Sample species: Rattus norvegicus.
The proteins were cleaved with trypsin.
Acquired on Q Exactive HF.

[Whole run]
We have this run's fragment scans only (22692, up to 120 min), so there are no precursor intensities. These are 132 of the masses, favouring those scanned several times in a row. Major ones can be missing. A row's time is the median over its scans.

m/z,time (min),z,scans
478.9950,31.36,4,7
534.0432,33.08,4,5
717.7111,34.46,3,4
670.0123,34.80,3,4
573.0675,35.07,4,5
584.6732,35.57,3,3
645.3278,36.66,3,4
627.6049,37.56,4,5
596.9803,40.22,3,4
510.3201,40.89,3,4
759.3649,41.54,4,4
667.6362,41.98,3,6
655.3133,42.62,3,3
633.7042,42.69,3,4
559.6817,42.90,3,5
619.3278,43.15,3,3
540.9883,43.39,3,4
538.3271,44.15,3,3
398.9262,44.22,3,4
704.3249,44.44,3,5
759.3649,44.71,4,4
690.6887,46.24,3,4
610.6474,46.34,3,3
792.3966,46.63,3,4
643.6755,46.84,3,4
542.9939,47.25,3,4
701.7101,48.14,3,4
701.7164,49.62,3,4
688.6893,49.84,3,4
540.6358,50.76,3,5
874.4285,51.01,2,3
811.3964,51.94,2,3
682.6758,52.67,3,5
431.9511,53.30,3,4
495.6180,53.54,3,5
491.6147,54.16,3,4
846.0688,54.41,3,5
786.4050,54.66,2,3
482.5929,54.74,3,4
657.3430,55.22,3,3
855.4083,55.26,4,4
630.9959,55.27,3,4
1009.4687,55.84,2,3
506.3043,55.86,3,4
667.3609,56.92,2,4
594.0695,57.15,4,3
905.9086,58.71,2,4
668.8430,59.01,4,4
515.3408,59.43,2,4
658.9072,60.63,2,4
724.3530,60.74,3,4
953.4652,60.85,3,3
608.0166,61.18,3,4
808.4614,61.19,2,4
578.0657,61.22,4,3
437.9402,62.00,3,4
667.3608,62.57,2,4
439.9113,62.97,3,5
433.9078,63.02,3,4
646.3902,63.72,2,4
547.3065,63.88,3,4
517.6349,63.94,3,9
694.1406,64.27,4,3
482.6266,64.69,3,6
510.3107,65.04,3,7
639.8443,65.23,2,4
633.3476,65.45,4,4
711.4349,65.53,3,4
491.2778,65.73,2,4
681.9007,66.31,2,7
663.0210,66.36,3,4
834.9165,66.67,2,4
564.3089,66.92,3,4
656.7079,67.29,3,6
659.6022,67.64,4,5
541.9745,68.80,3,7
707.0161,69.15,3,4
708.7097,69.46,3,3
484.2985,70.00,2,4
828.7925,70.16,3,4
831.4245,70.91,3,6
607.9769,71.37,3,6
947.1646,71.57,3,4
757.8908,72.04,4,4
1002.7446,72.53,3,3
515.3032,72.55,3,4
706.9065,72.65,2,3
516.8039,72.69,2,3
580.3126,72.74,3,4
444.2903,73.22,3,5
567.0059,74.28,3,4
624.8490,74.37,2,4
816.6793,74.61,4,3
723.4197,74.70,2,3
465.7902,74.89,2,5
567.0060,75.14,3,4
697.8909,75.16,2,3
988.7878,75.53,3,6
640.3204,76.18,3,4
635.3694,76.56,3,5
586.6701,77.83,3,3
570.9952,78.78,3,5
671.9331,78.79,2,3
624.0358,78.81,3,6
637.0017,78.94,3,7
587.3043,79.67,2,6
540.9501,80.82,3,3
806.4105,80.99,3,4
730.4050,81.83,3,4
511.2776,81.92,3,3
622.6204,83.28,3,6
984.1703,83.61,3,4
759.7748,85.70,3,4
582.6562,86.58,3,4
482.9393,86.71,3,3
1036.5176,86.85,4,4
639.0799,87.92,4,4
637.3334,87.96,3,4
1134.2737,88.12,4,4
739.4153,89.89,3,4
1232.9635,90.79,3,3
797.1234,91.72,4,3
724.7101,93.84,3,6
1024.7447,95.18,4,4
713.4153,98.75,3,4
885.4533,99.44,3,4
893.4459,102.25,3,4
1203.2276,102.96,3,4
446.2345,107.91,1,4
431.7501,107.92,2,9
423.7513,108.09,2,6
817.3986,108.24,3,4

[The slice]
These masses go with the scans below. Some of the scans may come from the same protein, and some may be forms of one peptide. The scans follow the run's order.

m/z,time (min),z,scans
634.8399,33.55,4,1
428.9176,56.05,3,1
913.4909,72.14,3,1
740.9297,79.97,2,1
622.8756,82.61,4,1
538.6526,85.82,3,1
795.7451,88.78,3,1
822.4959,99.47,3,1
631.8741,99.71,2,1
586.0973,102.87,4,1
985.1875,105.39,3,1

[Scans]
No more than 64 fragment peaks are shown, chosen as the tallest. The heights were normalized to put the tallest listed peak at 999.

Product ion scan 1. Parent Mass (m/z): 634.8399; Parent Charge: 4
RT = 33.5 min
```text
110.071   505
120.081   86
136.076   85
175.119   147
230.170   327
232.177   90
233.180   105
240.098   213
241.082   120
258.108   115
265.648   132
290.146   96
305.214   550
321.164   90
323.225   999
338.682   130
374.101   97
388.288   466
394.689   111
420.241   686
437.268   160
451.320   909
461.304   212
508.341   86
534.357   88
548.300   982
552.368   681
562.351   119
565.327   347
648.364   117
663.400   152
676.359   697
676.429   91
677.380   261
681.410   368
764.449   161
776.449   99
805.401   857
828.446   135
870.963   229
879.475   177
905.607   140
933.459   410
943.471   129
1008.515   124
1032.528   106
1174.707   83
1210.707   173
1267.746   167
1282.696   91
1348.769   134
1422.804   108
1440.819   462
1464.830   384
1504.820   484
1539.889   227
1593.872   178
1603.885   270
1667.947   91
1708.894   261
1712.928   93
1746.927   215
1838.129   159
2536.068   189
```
Plausible peptides: {"(tmtpro)-DQQEQVK(tmtpro)EDM(ox)ETK(tmtpro)": "99%"}
Protein: Ryanodine receptor 2 (Ryr2, B0LPN4) (or a close relative)
Fragment ions:
```text
110.071   505 "unknown"
120.081   86 "unknown"
136.076   85 "unknown"
175.119   147 "unknown"
230.170   327 "unknown"
232.177   90 "unknown"
233.180   105 "unknown"
240.098   213 "internal QE-H2O"
241.082   120 "unknown"
258.108   115 "internal QE"
265.648   132 "unknown"
290.146   96 "unknown"
305.214   550 "whole tag"
321.164   90 "unknown"
323.225   999 "unknown"
338.682   130 "unknown"
374.101   97 "unknown"
388.288   466 "unknown"
394.689   111 "unknown"
420.241   686 "b1"
437.268   160 "unknown"
451.320   909 "y1"
461.304   212 "unknown"
508.341   86 "unknown"
534.357   88 "y2-H2O"
548.300   982 "b2"
552.368   681 "y2"
562.351   119 "internal K(tmtpro)E"
565.327   347 "unknown"
648.364   117 "a3"
663.400   152 "y3-H2O"
676.359   697 "b3"
676.429   91 "unknown"
677.380   261 "internal K(tmtpro)ED"
681.410   368 "y3"
764.449   161 "y4-CH4SO"
776.449   99 "internal VK(tmtpro)ED"
805.401   857 "b4"
828.446   135 "y4"
870.963   229 "unknown"
879.475   177 "y5-CH4SO"
905.607   140 "unknown"
933.459   410 "b5"
943.471   129 "y5"
1008.515   124 "y6-CH4SO"
1032.528   106 "b6"
1174.707   83 "unknown"
1210.707   173 "unknown"
1267.746   167 "unknown"
1282.696   91 "unknown"
1348.769   134 "unknown"
1422.804   108 "unknown"
1440.819   462 "y7-CH4SO"
1464.830   384 "b7"
1504.820   484 "y7"
1539.889   227 "y8-CH4SO"
1593.872   178 "b8"
1603.885   270 "y8"
1667.947   91 "y9-CH4SO"
1708.894   261 "b9"
1712.928   93 "unknown"
1746.927   215 "unknown"
1838.129   159 "unknown"
2536.068   189 "unknown"
```

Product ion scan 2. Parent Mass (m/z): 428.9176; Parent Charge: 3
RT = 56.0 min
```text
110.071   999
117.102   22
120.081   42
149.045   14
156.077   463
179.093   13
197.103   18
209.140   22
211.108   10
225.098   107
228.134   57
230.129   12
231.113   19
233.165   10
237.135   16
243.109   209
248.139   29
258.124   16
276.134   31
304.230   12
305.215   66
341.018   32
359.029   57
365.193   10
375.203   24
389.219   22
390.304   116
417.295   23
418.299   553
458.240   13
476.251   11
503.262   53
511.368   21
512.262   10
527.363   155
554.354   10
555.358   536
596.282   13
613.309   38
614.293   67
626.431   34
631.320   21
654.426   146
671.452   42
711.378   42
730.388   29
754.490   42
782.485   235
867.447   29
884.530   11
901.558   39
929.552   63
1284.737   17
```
Plausible peptides: {"(tmtpro)-LHVQFLSH": "99%"}
Protein: Ryanodine receptor 2 (Ryr2, B0LPN4)
Fragment ions:
```text
110.071   999 "immonium H"
117.102   22 "unknown"
120.081   42 "immonium F"
149.045   14 "unknown"
156.077   463 "y1"
179.093   13 "unknown"
197.103   18 "unknown"
209.140   22 "internal HV-CO"
211.108   10 "unknown"
225.098   107 "y2-H2O"
228.134   57 "internal VQ"
230.129   12 "unknown"
231.113   19 "unknown"
233.165   10 "unknown"
237.135   16 "internal HV"
243.109   209 "y2"
248.139   29 "internal QF-CO"
258.124   16 "unknown"
276.134   31 "internal QF"
304.230   12 "unknown"
305.215   66 "whole tag"
341.018   32 "unknown"
359.029   57 "unknown"
365.193   10 "internal HVQ"
375.203   24 "internal VQF"
389.219   22 "internal QFL"
390.304   116 "a1"
417.295   23 "unknown"
418.299   553 "b1"
458.240   13 "unknown"
476.251   11 "internal QFLS"
503.262   53 "y4"
511.368   21 "unknown"
512.262   10 "internal HVQF"
527.363   155 "a2"
554.354   10 "unknown"
555.358   536 "b2"
596.282   13 "unknown"
613.309   38 "y5-H2O"
614.293   67 "y5-NH3"
626.431   34 "a3"
631.320   21 "y5"
654.426   146 "b3"
671.452   42 "unknown"
711.378   42 "unknown"
730.388   29 "y6"
754.490   42 "a4"
782.485   235 "b4"
867.447   29 "y7"
884.530   11 "unknown"
901.558   39 "a5"
929.552   63 "b5"
1284.737   17 "p"
```

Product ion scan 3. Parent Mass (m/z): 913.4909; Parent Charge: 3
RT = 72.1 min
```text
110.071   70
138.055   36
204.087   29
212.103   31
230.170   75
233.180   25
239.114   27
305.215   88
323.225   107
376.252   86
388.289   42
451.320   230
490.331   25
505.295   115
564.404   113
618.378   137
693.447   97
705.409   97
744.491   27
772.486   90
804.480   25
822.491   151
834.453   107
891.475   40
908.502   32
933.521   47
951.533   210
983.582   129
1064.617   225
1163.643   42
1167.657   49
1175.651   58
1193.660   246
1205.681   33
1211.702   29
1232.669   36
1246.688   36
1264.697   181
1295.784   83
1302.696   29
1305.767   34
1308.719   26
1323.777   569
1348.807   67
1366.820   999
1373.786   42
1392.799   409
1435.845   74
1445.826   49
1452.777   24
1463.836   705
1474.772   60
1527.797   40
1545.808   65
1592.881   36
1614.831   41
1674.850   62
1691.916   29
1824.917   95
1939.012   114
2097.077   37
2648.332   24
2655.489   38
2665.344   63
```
Plausible peptides: {"(tmtpro)-AELSEGK(tmtpro)C(triox)AELEEELK(tmtpro)": "90%"}
Protein: Tropomyosin alpha-1 chain (Tpm1, P04692)
Fragment ions:
```text
110.071   70 "unknown"
138.055   36 "unknown"
204.087   29 "unknown"
212.103   31 "unknown"
230.170   75 "unknown"
233.180   25 "unknown"
239.114   27 "unknown"
305.215   88 "whole tag"
323.225   107 "unknown"
376.252   86 "b1"
388.289   42 "unknown"
451.320   230 "y1"
490.331   25 "internal GK(tmtpro)"
505.295   115 "b2"
564.404   113 "y2"
618.378   137 "b3"
693.447   97 "y3"
705.409   97 "b4"
744.491   27 "unknown"
772.486   90 "unknown"
804.480   25 "y4-H2O"
822.491   151 "y4"
834.453   107 "b5"
891.475   40 "b6"
908.502   32 "unknown"
933.521   47 "y5-H2O"
951.533   210 "y5"
983.582   129 "unknown"
1064.617   225 "y6"
1163.643   42 "unknown"
1167.657   49 "unknown"
1175.651   58 "y7-H2O"
1193.660   246 "y7"
1205.681   33 "unknown"
1211.702   29 "unknown"
1232.669   36 "unknown"
1246.688   36 "y8-H2O"
1264.697   181 "y8"
1295.784   83 "a7"
1302.696   29 "unknown"
1305.767   34 "b7-H2O"
1308.719   26 "unknown"
1323.777   569 "b7"
1348.807   67 "unknown"
1366.820   999 "unknown"
1373.786   42 "unknown"
1392.799   409 "unknown"
1435.845   74 "unknown"
1445.826   49 "unknown"
1452.777   24 "unknown"
1463.836   705 "unknown"
1474.772   60 "b8"
1527.797   40 "b9-H2O"
1545.808   65 "b9"
1592.881   36 "unknown"
1614.831   41 "unknown"
1674.850   62 "b10"
1691.916   29 "unknown"
1824.917   95 "unknown"
1939.012   114 "unknown"
2097.077   37 "unknown"
2648.332   24 "unknown"
2655.489   38 "unknown"
2665.344   63 "unknown"
```

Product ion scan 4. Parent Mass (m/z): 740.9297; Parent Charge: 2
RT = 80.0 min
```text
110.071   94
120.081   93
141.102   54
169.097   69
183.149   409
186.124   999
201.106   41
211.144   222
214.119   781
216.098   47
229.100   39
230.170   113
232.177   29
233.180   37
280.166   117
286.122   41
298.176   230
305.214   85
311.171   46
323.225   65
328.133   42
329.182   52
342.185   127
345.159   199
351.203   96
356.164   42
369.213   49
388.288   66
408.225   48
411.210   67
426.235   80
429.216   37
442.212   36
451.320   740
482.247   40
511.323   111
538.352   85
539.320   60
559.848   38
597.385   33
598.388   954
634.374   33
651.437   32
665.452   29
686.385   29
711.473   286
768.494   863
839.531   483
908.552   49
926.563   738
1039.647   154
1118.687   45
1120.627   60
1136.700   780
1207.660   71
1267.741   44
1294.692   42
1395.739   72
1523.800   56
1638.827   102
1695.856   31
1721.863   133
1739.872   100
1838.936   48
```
Plausible peptides: {"NVMPLSAGLFK(tmtpro)": "99%"}
Protein: Ryanodine receptor 2 (Ryr2, B0LPN4)
Fragment ions:
```text
110.071   94 "unknown"
120.081   93 "immonium F"
141.102   54 "unknown"
169.097   69 "unknown"
183.149   409 "internal PL-CO"
186.124   999 "a2"
201.106   41 "internal MP-CO"
211.144   222 "internal PL"
214.119   781 "b2"
216.098   47 "internal SAG"
229.100   39 "internal MP"
230.170   113 "unknown"
232.177   29 "unknown"
233.180   37 "unknown"
280.166   117 "internal PLS-H2O"
286.122   41 "unknown"
298.176   230 "internal PLS"
305.214   85 "whole tag"
311.171   46 "unknown"
323.225   65 "unknown"
328.133   42 "b3-NH3"
329.182   52 "internal LSAG"
342.185   127 "internal MPL"
345.159   199 "b3"
351.203   96 "unknown"
356.164   42 "unknown"
369.213   49 "internal PLSA"
388.288   66 "unknown"
408.225   48 "unknown"
411.210   67 "unknown"
426.235   80 "internal PLSAG"
429.216   37 "internal MPLS"
442.212   36 "b4"
451.320   740 "y1"
482.247   40 "unknown"
511.323   111 "y7-H2O²⁺"
538.352   85 "unknown"
539.320   60 "internal PLSAGL"
559.848   38 "y8-H2O²⁺"
597.385   33 "unknown"
598.388   954 "y2"
634.374   33 "y9²⁺"
651.437   32 "unknown"
665.452   29 "unknown"
686.385   29 "unknown"
711.473   286 "y3"
768.494   863 "y4"
839.531   483 "y5"
908.552   49 "y6-H2O"
926.563   738 "y6"
1039.647   154 "y7"
1118.687   45 "y8-H2O"
1120.627   60 "unknown"
1136.700   780 "y8"
1207.660   71 "unknown"
1267.741   44 "y9"
1294.692   42 "unknown"
1395.739   72 "unknown"
1523.800   56 "unknown"
1638.827   102 "unknown"
1695.856   31 "unknown"
1721.863   133 "unknown"
1739.872   100 "unknown"
1838.936   48 "unknown"
```

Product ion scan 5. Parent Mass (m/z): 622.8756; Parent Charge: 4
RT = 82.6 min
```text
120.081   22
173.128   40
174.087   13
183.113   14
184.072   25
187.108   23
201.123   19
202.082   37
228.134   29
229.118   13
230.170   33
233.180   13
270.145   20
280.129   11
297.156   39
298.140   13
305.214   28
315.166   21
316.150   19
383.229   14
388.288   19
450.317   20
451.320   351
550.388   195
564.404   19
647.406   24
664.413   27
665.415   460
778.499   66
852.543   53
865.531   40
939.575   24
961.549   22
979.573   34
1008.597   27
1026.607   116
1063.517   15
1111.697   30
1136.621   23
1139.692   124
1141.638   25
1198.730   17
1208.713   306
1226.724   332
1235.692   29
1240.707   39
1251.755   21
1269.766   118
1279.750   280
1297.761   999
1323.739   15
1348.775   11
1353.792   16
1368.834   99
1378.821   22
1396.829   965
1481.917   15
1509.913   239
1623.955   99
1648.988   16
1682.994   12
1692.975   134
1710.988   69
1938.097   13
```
Plausible peptides: {"(tmtpro)-K(tmtpro)DSSLSAVLNSIDVK(tmtpro)": "99%"}
Protein: Ryanodine receptor 2 (Ryr2, B0LPN4)
Fragment ions:
```text
120.081   22 "unknown"
173.128   40 "internal SL-CO"
174.087   13 "internal NS-CO"
183.113   14 "internal SL-H2O"
184.072   25 "internal NS-H2O"
187.108   23 "unknown"
201.123   19 "internal SL"
202.082   37 "internal NS"
228.134   29 "internal LN"
229.118   13 "internal ID"
230.170   33 "unknown"
233.180   13 "unknown"
270.145   20 "unknown"
280.129   11 "unknown"
297.156   39 "internal LNS-H2O"
298.140   13 "internal SID-H2O"
305.214   28 "whole tag"
315.166   21 "internal LNS"
316.150   19 "internal SID"
383.229   14 "unknown"
388.288   19 "unknown"
450.317   20 "unknown"
451.320   351 "y1"
550.388   195 "y2"
564.404   19 "unknown"
647.406   24 "y3-H2O"
664.413   27 "unknown"
665.415   460 "y3"
778.499   66 "y4"
852.543   53 "b2"
865.531   40 "y5"
939.575   24 "b3"
961.549   22 "unknown"
979.573   34 "y6"
1008.597   27 "b4-H2O"
1026.607   116 "b4"
1063.517   15 "unknown"
1111.697   30 "a5"
1136.621   23 "unknown"
1139.692   124 "b5"
1141.638   25 "unknown"
1198.730   17 "a6"
1208.713   306 "b6-H2O"
1226.724   332 "b6"
1235.692   29 "unknown"
1240.707   39 "unknown"
1251.755   21 "unknown"
1269.766   118 "a7"
1279.750   280 "b7-H2O"
1297.761   999 "b7"
1323.739   15 "unknown"
1348.775   11 "unknown"
1353.792   16 "unknown"
1368.834   99 "a8"
1378.821   22 "b8-H2O"
1396.829   965 "b8"
1481.917   15 "a9"
1509.913   239 "b9"
1623.955   99 "b10"
1648.988   16 "unknown"
1682.994   12 "a11"
1692.975   134 "b11-H2O"
1710.988   69 "b11"
1938.097   13 "unknown"
```

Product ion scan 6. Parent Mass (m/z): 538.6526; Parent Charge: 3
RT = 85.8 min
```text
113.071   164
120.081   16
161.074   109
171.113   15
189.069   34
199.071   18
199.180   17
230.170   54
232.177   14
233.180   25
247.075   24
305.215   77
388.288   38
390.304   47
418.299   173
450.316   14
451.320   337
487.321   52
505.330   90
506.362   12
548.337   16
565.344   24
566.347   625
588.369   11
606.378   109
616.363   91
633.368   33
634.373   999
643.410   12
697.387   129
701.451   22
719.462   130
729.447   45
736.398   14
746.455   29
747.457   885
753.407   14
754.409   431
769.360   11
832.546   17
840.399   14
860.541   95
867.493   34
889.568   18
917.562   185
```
Plausible peptides: {"(tmtpro)-ISELLGMDK(tmtpro)": "99%"}
Protein: Ryanodine receptor 2 (Ryr2, B0LPN4)
Fragment ions:
```text
113.071   164 "unknown"
120.081   16 "unknown"
161.074   109 "internal GM-CO"
171.113   15 "internal LG"
189.069   34 "internal GM"
199.071   18 "unknown"
199.180   17 "unknown"
230.170   54 "unknown"
232.177   14 "unknown"
233.180   25 "unknown"
247.075   24 "internal MD"
305.215   77 "whole tag"
388.288   38 "unknown"
390.304   47 "a1"
418.299   173 "b1"
450.316   14 "unknown"
451.320   337 "y1"
487.321   52 "b2-H2O"
505.330   90 "b2"
506.362   12 "unknown"
548.337   16 "y2-H2O"
565.344   24 "unknown"
566.347   625 "y2"
588.369   11 "unknown"
606.378   109 "a3"
616.363   91 "b3-H2O"
633.368   33 "unknown"
634.373   999 "b3"
643.410   12 "unknown"
697.387   129 "y3"
701.451   22 "unknown"
719.462   130 "a4"
729.447   45 "b4-H2O"
736.398   14 "y4-H2O"
746.455   29 "unknown"
747.457   885 "b4"
753.407   14 "unknown"
754.409   431 "y4"
769.360   11 "unknown"
832.546   17 "a5"
840.399   14 "unknown"
860.541   95 "b5"
867.493   34 "y5"
889.568   18 "a6"
917.562   185 "b6"
```

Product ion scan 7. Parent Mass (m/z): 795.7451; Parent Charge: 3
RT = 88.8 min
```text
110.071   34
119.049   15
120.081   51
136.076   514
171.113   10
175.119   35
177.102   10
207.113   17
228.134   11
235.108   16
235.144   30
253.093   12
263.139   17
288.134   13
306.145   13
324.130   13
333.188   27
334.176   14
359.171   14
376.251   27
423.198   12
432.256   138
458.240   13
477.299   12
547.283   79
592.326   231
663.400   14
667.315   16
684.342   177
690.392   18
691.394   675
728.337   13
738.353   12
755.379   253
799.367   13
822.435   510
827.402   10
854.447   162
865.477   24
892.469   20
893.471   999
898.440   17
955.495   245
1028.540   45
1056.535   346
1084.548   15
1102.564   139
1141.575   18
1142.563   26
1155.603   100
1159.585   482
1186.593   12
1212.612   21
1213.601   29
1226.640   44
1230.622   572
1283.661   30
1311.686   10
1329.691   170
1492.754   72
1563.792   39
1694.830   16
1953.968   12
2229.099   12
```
Plausible peptides: {"(tmtpro)-ATDVMAYVAGFTVAHDVSAR": "99%"}
Protein: Oxaloacetate tautomerase Fahd2a, mitochondrial (Fahd2a, B2RYW9)
Fragment ions:
```text
110.071   34 "immonium H"
119.049   15 "unknown"
120.081   51 "immonium F"
136.076   514 "immonium Y"
171.113   10 "internal VA"
175.119   35 "y1"
177.102   10 "unknown"
207.113   17 "internal AY-CO"
228.134   11 "internal VAG"
235.108   16 "internal AY"
235.144   30 "internal YV-CO"
253.093   12 "internal HD"
263.139   17 "internal YV"
288.134   13 "internal GFT-H2O"
306.145   13 "internal GFT"
324.130   13 "internal AHD"
333.188   27 "y3"
334.176   14 "internal AYV"
359.171   14 "unknown"
376.251   27 "b1"
423.198   12 "internal VAHD"
432.256   138 "y4"
458.240   13 "unknown"
477.299   12 "b2"
547.283   79 "y5"
592.326   231 "b3"
663.400   14 "a4"
667.315   16 "y6-NH3"
684.342   177 "y6"
690.392   18 "unknown"
691.394   675 "b4"
728.337   13 "unknown"
738.353   12 "y7-NH3"
755.379   253 "y7"
799.367   13 "unknown"
822.435   510 "b5"
827.402   10 "unknown"
854.447   162 "y8"
865.477   24 "a6"
892.469   20 "unknown"
893.471   999 "b6"
898.440   17 "unknown"
955.495   245 "y9"
1028.540   45 "a7"
1056.535   346 "b7"
1084.548   15 "y10-H2O"
1102.564   139 "y10"
1141.575   18 "y11-H2O"
1142.563   26 "y11-NH3"
1155.603   100 "b8"
1159.585   482 "y11"
1186.593   12 "unknown"
1212.612   21 "y12-H2O"
1213.601   29 "y12-NH3"
1226.640   44 "b9"
1230.622   572 "y12"
1283.661   30 "b10"
1311.686   10 "y13-H2O"
1329.691   170 "y13"
1492.754   72 "y14"
1563.792   39 "y15"
1694.830   16 "y16"
1953.968   12 "b16"
2229.099   12 "unknown"
```

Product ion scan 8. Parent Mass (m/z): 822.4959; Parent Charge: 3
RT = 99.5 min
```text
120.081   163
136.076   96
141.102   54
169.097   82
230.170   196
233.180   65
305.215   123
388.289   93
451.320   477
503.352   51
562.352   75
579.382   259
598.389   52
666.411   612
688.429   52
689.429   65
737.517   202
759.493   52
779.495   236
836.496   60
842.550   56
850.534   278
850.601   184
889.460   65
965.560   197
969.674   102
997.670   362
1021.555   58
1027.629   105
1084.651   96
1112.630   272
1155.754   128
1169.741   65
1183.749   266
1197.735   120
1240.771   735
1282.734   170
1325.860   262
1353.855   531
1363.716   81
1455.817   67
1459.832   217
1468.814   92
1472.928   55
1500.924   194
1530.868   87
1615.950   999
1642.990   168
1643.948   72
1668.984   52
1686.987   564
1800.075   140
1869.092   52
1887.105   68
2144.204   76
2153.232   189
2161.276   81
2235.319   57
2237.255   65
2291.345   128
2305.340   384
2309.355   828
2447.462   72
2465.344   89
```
Plausible peptides: {"(tmtpro)-K(tmtpro)LFWGIFDALSQK(tmtpro)": "99%"}
Protein: Ryanodine receptor 2 (Ryr2, B0LPN4)
Fragment ions:
```text
120.081   163 "immonium F"
136.076   96 "unknown"
141.102   54 "unknown"
169.097   82 "unknown"
230.170   196 "unknown"
233.180   65 "unknown"
305.215   123 "whole tag"
388.289   93 "unknown"
451.320   477 "y1"
503.352   51 "unknown"
562.352   75 "y2-NH3"
579.382   259 "y2"
598.389   52 "unknown"
666.411   612 "y3"
688.429   52 "unknown"
689.429   65 "unknown"
737.517   202 "b1"
759.493   52 "unknown"
779.495   236 "y4"
836.496   60 "unknown"
842.550   56 "unknown"
850.534   278 "y5"
850.601   184 "b2"
889.460   65 "unknown"
965.560   197 "y6"
969.674   102 "a3"
997.670   362 "b3"
1021.555   58 "unknown"
1027.629   105 "unknown"
1084.651   96 "unknown"
1112.630   272 "y7"
1155.754   128 "a4"
1169.741   65 "unknown"
1183.749   266 "b4"
1197.735   120 "unknown"
1240.771   735 "b5"
1282.734   170 "y9"
1325.860   262 "a6"
1353.855   531 "b6"
1363.716   81 "unknown"
1455.817   67 "unknown"
1459.832   217 "unknown"
1468.814   92 "y10"
1472.928   55 "a7"
1500.924   194 "b7"
1530.868   87 "unknown"
1615.950   999 "b8"
1642.990   168 "unknown"
1643.948   72 "unknown"
1668.984   52 "b9-H2O"
1686.987   564 "b9"
1800.075   140 "b10"
1869.092   52 "b11-H2O"
1887.105   68 "b11"
2144.204   76 "unknown"
2153.232   189 "unknown"
2161.276   81 "unknown"
2235.319   57 "unknown"
2237.255   65 "unknown"
2291.345   128 "unknown"
2305.340   384 "unknown"
2309.355   828 "unknown"
2447.462   72 "unknown"
2465.344   89 "unknown"
```

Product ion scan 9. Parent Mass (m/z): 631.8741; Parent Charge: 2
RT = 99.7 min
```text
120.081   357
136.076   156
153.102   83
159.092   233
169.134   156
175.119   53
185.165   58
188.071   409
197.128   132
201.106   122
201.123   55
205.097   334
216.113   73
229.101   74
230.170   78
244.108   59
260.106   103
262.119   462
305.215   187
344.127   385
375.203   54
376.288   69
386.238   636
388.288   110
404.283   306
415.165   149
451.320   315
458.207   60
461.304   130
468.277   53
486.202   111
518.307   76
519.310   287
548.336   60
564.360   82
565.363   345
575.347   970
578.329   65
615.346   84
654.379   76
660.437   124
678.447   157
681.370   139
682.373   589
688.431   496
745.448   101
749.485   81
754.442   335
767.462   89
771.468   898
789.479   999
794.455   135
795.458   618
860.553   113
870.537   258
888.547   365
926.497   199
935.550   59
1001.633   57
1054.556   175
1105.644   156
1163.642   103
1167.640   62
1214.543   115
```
Plausible peptides: {"(tmtpro)-VGNITVIGW": "99%"}
Protein: Inositol polyphosphate-4-phosphatase type I A (Inpp4a, Q62784)
Fragment ions:
```text
120.081   357 "unknown"
136.076   156 "unknown"
153.102   83 "unknown"
159.092   233 "immonium W"
169.134   156 "unknown"
175.119   53 "unknown"
185.165   58 "unknown"
188.071   409 "unknown"
197.128   132 "unknown"
201.106   122 "unknown"
201.123   55 "internal TV"
205.097   334 "y1"
216.113   73 "unknown"
229.101   74 "unknown"
230.170   78 "unknown"
244.108   59 "y2-H2O"
260.106   103 "unknown"
262.119   462 "y2"
305.215   187 "whole tag"
344.127   385 "unknown"
375.203   54 "y3"
376.288   69 "a1"
386.238   636 "unknown"
388.288   110 "unknown"
404.283   306 "b1"
415.165   149 "unknown"
451.320   315 "unknown"
458.207   60 "unknown"
461.304   130 "b2"
468.277   53 "unknown"
486.202   111 "unknown"
518.307   76 "unknown"
519.310   287 "unknown"
548.336   60 "unknown"
564.360   82 "unknown"
565.363   345 "unknown"
575.347   970 "b3"
578.329   65 "unknown"
615.346   84 "unknown"
654.379   76 "unknown"
660.437   124 "a4"
678.447   157 "unknown"
681.370   139 "unknown"
682.373   589 "unknown"
688.431   496 "b4"
745.448   101 "unknown"
749.485   81 "unknown"
754.442   335 "unknown"
767.462   89 "unknown"
771.468   898 "b5-H2O"
789.479   999 "b5"
794.455   135 "unknown"
795.458   618 "unknown"
860.553   113 "a6"
870.537   258 "b6-H2O"
888.547   365 "b6"
926.497   199 "unknown"
935.550   59 "unknown"
1001.633   57 "b7"
1054.556   175 "unknown"
1105.644   156 "unknown"
1163.642   103 "unknown"
1167.640   62 "unknown"
1214.543   115 "unknown"
```

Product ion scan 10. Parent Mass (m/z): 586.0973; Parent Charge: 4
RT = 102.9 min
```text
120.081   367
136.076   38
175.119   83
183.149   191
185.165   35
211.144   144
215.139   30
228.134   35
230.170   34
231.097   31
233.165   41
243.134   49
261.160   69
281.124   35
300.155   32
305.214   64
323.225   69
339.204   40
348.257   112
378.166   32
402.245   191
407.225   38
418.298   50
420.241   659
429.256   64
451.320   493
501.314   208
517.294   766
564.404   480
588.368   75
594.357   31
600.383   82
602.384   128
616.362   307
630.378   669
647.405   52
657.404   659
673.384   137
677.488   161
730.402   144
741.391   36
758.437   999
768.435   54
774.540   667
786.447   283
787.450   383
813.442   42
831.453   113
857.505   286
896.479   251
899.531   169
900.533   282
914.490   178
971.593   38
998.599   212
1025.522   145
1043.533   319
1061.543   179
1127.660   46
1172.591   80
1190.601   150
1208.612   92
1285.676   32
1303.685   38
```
Plausible peptides: {"(tmtpro)-DPVGGTTEFLFVPLIK(tmtpro)": "99%"}
Protein: Ryanodine receptor 2 (Ryr2, B0LPN4)
Fragment ions:
```text
120.081   367 "immonium F"
136.076   38 "unknown"
175.119   83 "unknown"
183.149   191 "internal PL-CO"
185.165   35 "unknown"
211.144   144 "internal PL"
215.139   30 "unknown"
228.134   35 "unknown"
230.170   34 "unknown"
231.097   31 "internal TE"
233.165   41 "internal FL-CO"
243.134   49 "unknown"
261.160   69 "internal FL"
281.124   35 "unknown"
300.155   32 "unknown"
305.214   64 "whole tag"
323.225   69 "unknown"
339.204   40 "unknown"
348.257   112 "unknown"
378.166   32 "internal TEF"
402.245   191 "unknown"
407.225   38 "unknown"
418.298   50 "unknown"
420.241   659 "b1"
429.256   64 "unknown"
451.320   493 "y1"
501.314   208 "unknown"
517.294   766 "b2"
564.404   480 "y2"
588.368   75 "a3"
594.357   31 "unknown"
600.383   82 "unknown"
602.384   128 "unknown"
616.362   307 "b3"
630.378   669 "unknown"
647.405   52 "unknown"
657.404   659 "unknown"
673.384   137 "b4"
677.488   161 "y3"
730.402   144 "b5"
741.391   36 "unknown"
758.437   999 "unknown"
768.435   54 "unknown"
774.540   667 "y4"
786.447   283 "unknown"
787.450   383 "unknown"
813.442   42 "b6-H2O"
831.453   113 "b6"
857.505   286 "unknown"
896.479   251 "unknown"
899.531   169 "unknown"
900.533   282 "unknown"
914.490   178 "b7-H2O"
971.593   38 "unknown"
998.599   212 "unknown"
1025.522   145 "unknown"
1043.533   319 "b8-H2O"
1061.543   179 "b8"
1127.660   46 "unknown"
1172.591   80 "unknown"
1190.601   150 "b9-H2O"
1208.612   92 "b9"
1285.676   32 "unknown"
1303.685   38 "b10-H2O"
```

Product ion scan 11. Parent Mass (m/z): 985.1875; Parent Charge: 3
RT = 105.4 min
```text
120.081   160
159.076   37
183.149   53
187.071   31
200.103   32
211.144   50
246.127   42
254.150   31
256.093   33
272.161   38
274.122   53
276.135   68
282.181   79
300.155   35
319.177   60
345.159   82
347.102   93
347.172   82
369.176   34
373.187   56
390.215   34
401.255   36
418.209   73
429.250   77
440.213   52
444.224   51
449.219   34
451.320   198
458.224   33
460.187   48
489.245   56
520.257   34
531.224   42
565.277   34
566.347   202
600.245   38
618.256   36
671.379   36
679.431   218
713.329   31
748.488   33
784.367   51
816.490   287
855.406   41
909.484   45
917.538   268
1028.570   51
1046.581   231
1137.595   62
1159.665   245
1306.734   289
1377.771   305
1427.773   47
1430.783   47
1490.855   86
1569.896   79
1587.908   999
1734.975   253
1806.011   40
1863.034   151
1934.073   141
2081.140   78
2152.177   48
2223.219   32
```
Plausible peptides: {"SALGEC(cam)LAAFAGAFPIAFLETHLDK(tmtpro)": "99%"}
Protein: Ryanodine receptor 2 (Ryr2, B0LPN4)
Fragment ions:
```text
120.081   160 "immonium F"
159.076   37 "b2"
183.149   53 "internal PI-CO"
187.071   31 "internal GE"
200.103   32 "internal AGA"
211.144   50 "internal PI"
246.127   42 "internal C(cam)L-CO"
254.150   31 "b3-H2O"
256.093   33 "unknown"
272.161   38 "b3"
274.122   53 "internal C(cam)L"
276.135   68 "internal FAG"
282.181   79 "internal PIA"
300.155   35 "internal LGE"
319.177   60 "unknown"
345.159   82 "internal C(cam)LA"
347.102   93 "internal GEC(cam)"
347.172   82 "internal AFAG"
369.176   34 "unknown"
373.187   56 "internal GAFP"
390.215   34 "unknown"
401.255   36 "unknown"
418.209   73 "unknown"
429.250   77 "internal AFPI"
440.213   52 "b5-H2O"
444.224   51 "unknown"
449.219   34 "unknown"
451.320   198 "y1"
458.224   33 "b5"
460.187   48 "internal LGEC(cam)"
489.245   56 "unknown"
520.257   34 "unknown"
531.224   42 "unknown"
565.277   34 "unknown"
566.347   202 "y2"
600.245   38 "b6-H2O"
618.256   36 "b6"
671.379   36 "internal PIAFLE"
679.431   218 "y3"
713.329   31 "b7-H2O"
748.488   33 "unknown"
784.367   51 "b8-H2O"
816.490   287 "y4"
855.406   41 "b9-H2O"
909.484   45 "unknown"
917.538   268 "y5"
1028.570   51 "y6-H2O"
1046.581   231 "y6"
1137.595   62 "unknown"
1159.665   245 "y7"
1306.734   289 "y8"
1377.771   305 "y9"
1427.773   47 "unknown"
1430.783   47 "unknown"
1490.855   86 "y10"
1569.896   79 "y11-H2O"
1587.908   999 "y11"
1734.975   253 "y12"
1806.011   40 "y13"
1863.034   151 "y14"
1934.073   141 "y15"
2081.140   78 "y16"
2152.177   48 "y17"
2223.219   32 "y18"
```

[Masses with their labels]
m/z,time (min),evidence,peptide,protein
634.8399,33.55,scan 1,(tmtpro)-DQQEQVK(tmtpro)EDM(ox)ETK(tmtpro),Ryr2 (or a close relative)
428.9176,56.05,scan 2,(tmtpro)-LHVQFLSH,Ryr2
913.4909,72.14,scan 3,(tmtpro)-AELSEGK(tmtpro)C(triox)AELEEELK(tmtpro),Tpm1
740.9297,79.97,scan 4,NVMPLSAGLFK(tmtpro),Ryr2
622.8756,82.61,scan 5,(tmtpro)-K(tmtpro)DSSLSAVLNSIDVK(tmtpro),Ryr2
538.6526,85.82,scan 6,(tmtpro)-ISELLGMDK(tmtpro),Ryr2
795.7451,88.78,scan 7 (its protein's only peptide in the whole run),(tmtpro)-ATDVMAYVAGFTVAHDVSAR,Fahd2a (rests on one peptide)
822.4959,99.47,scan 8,(tmtpro)-K(tmtpro)LFWGIFDALSQK(tmtpro),Ryr2
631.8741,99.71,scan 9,(tmtpro)-VGNITVIGW,Inpp4a
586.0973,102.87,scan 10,(tmtpro)-DPVGGTTEFLFVPLIK(tmtpro),Ryr2
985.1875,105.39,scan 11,SALGEC(cam)LAAFAGAFPIAFLETHLDK(tmtpro),Ryr2

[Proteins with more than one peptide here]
- Scans 1, 2, 4, 5, 6, 8, 10 and 11: 8 peptides of Ryanodine receptor 2 (Ryr2, B0LPN4). These scans cover residues 1556-1566, 1580-1587, 1802-1817, 2635-2647, 3145-3169, 4654-4662, 4678-4692 and 4863-4875 of its 4955 residues. 1 of the peptides could also come from a close relative.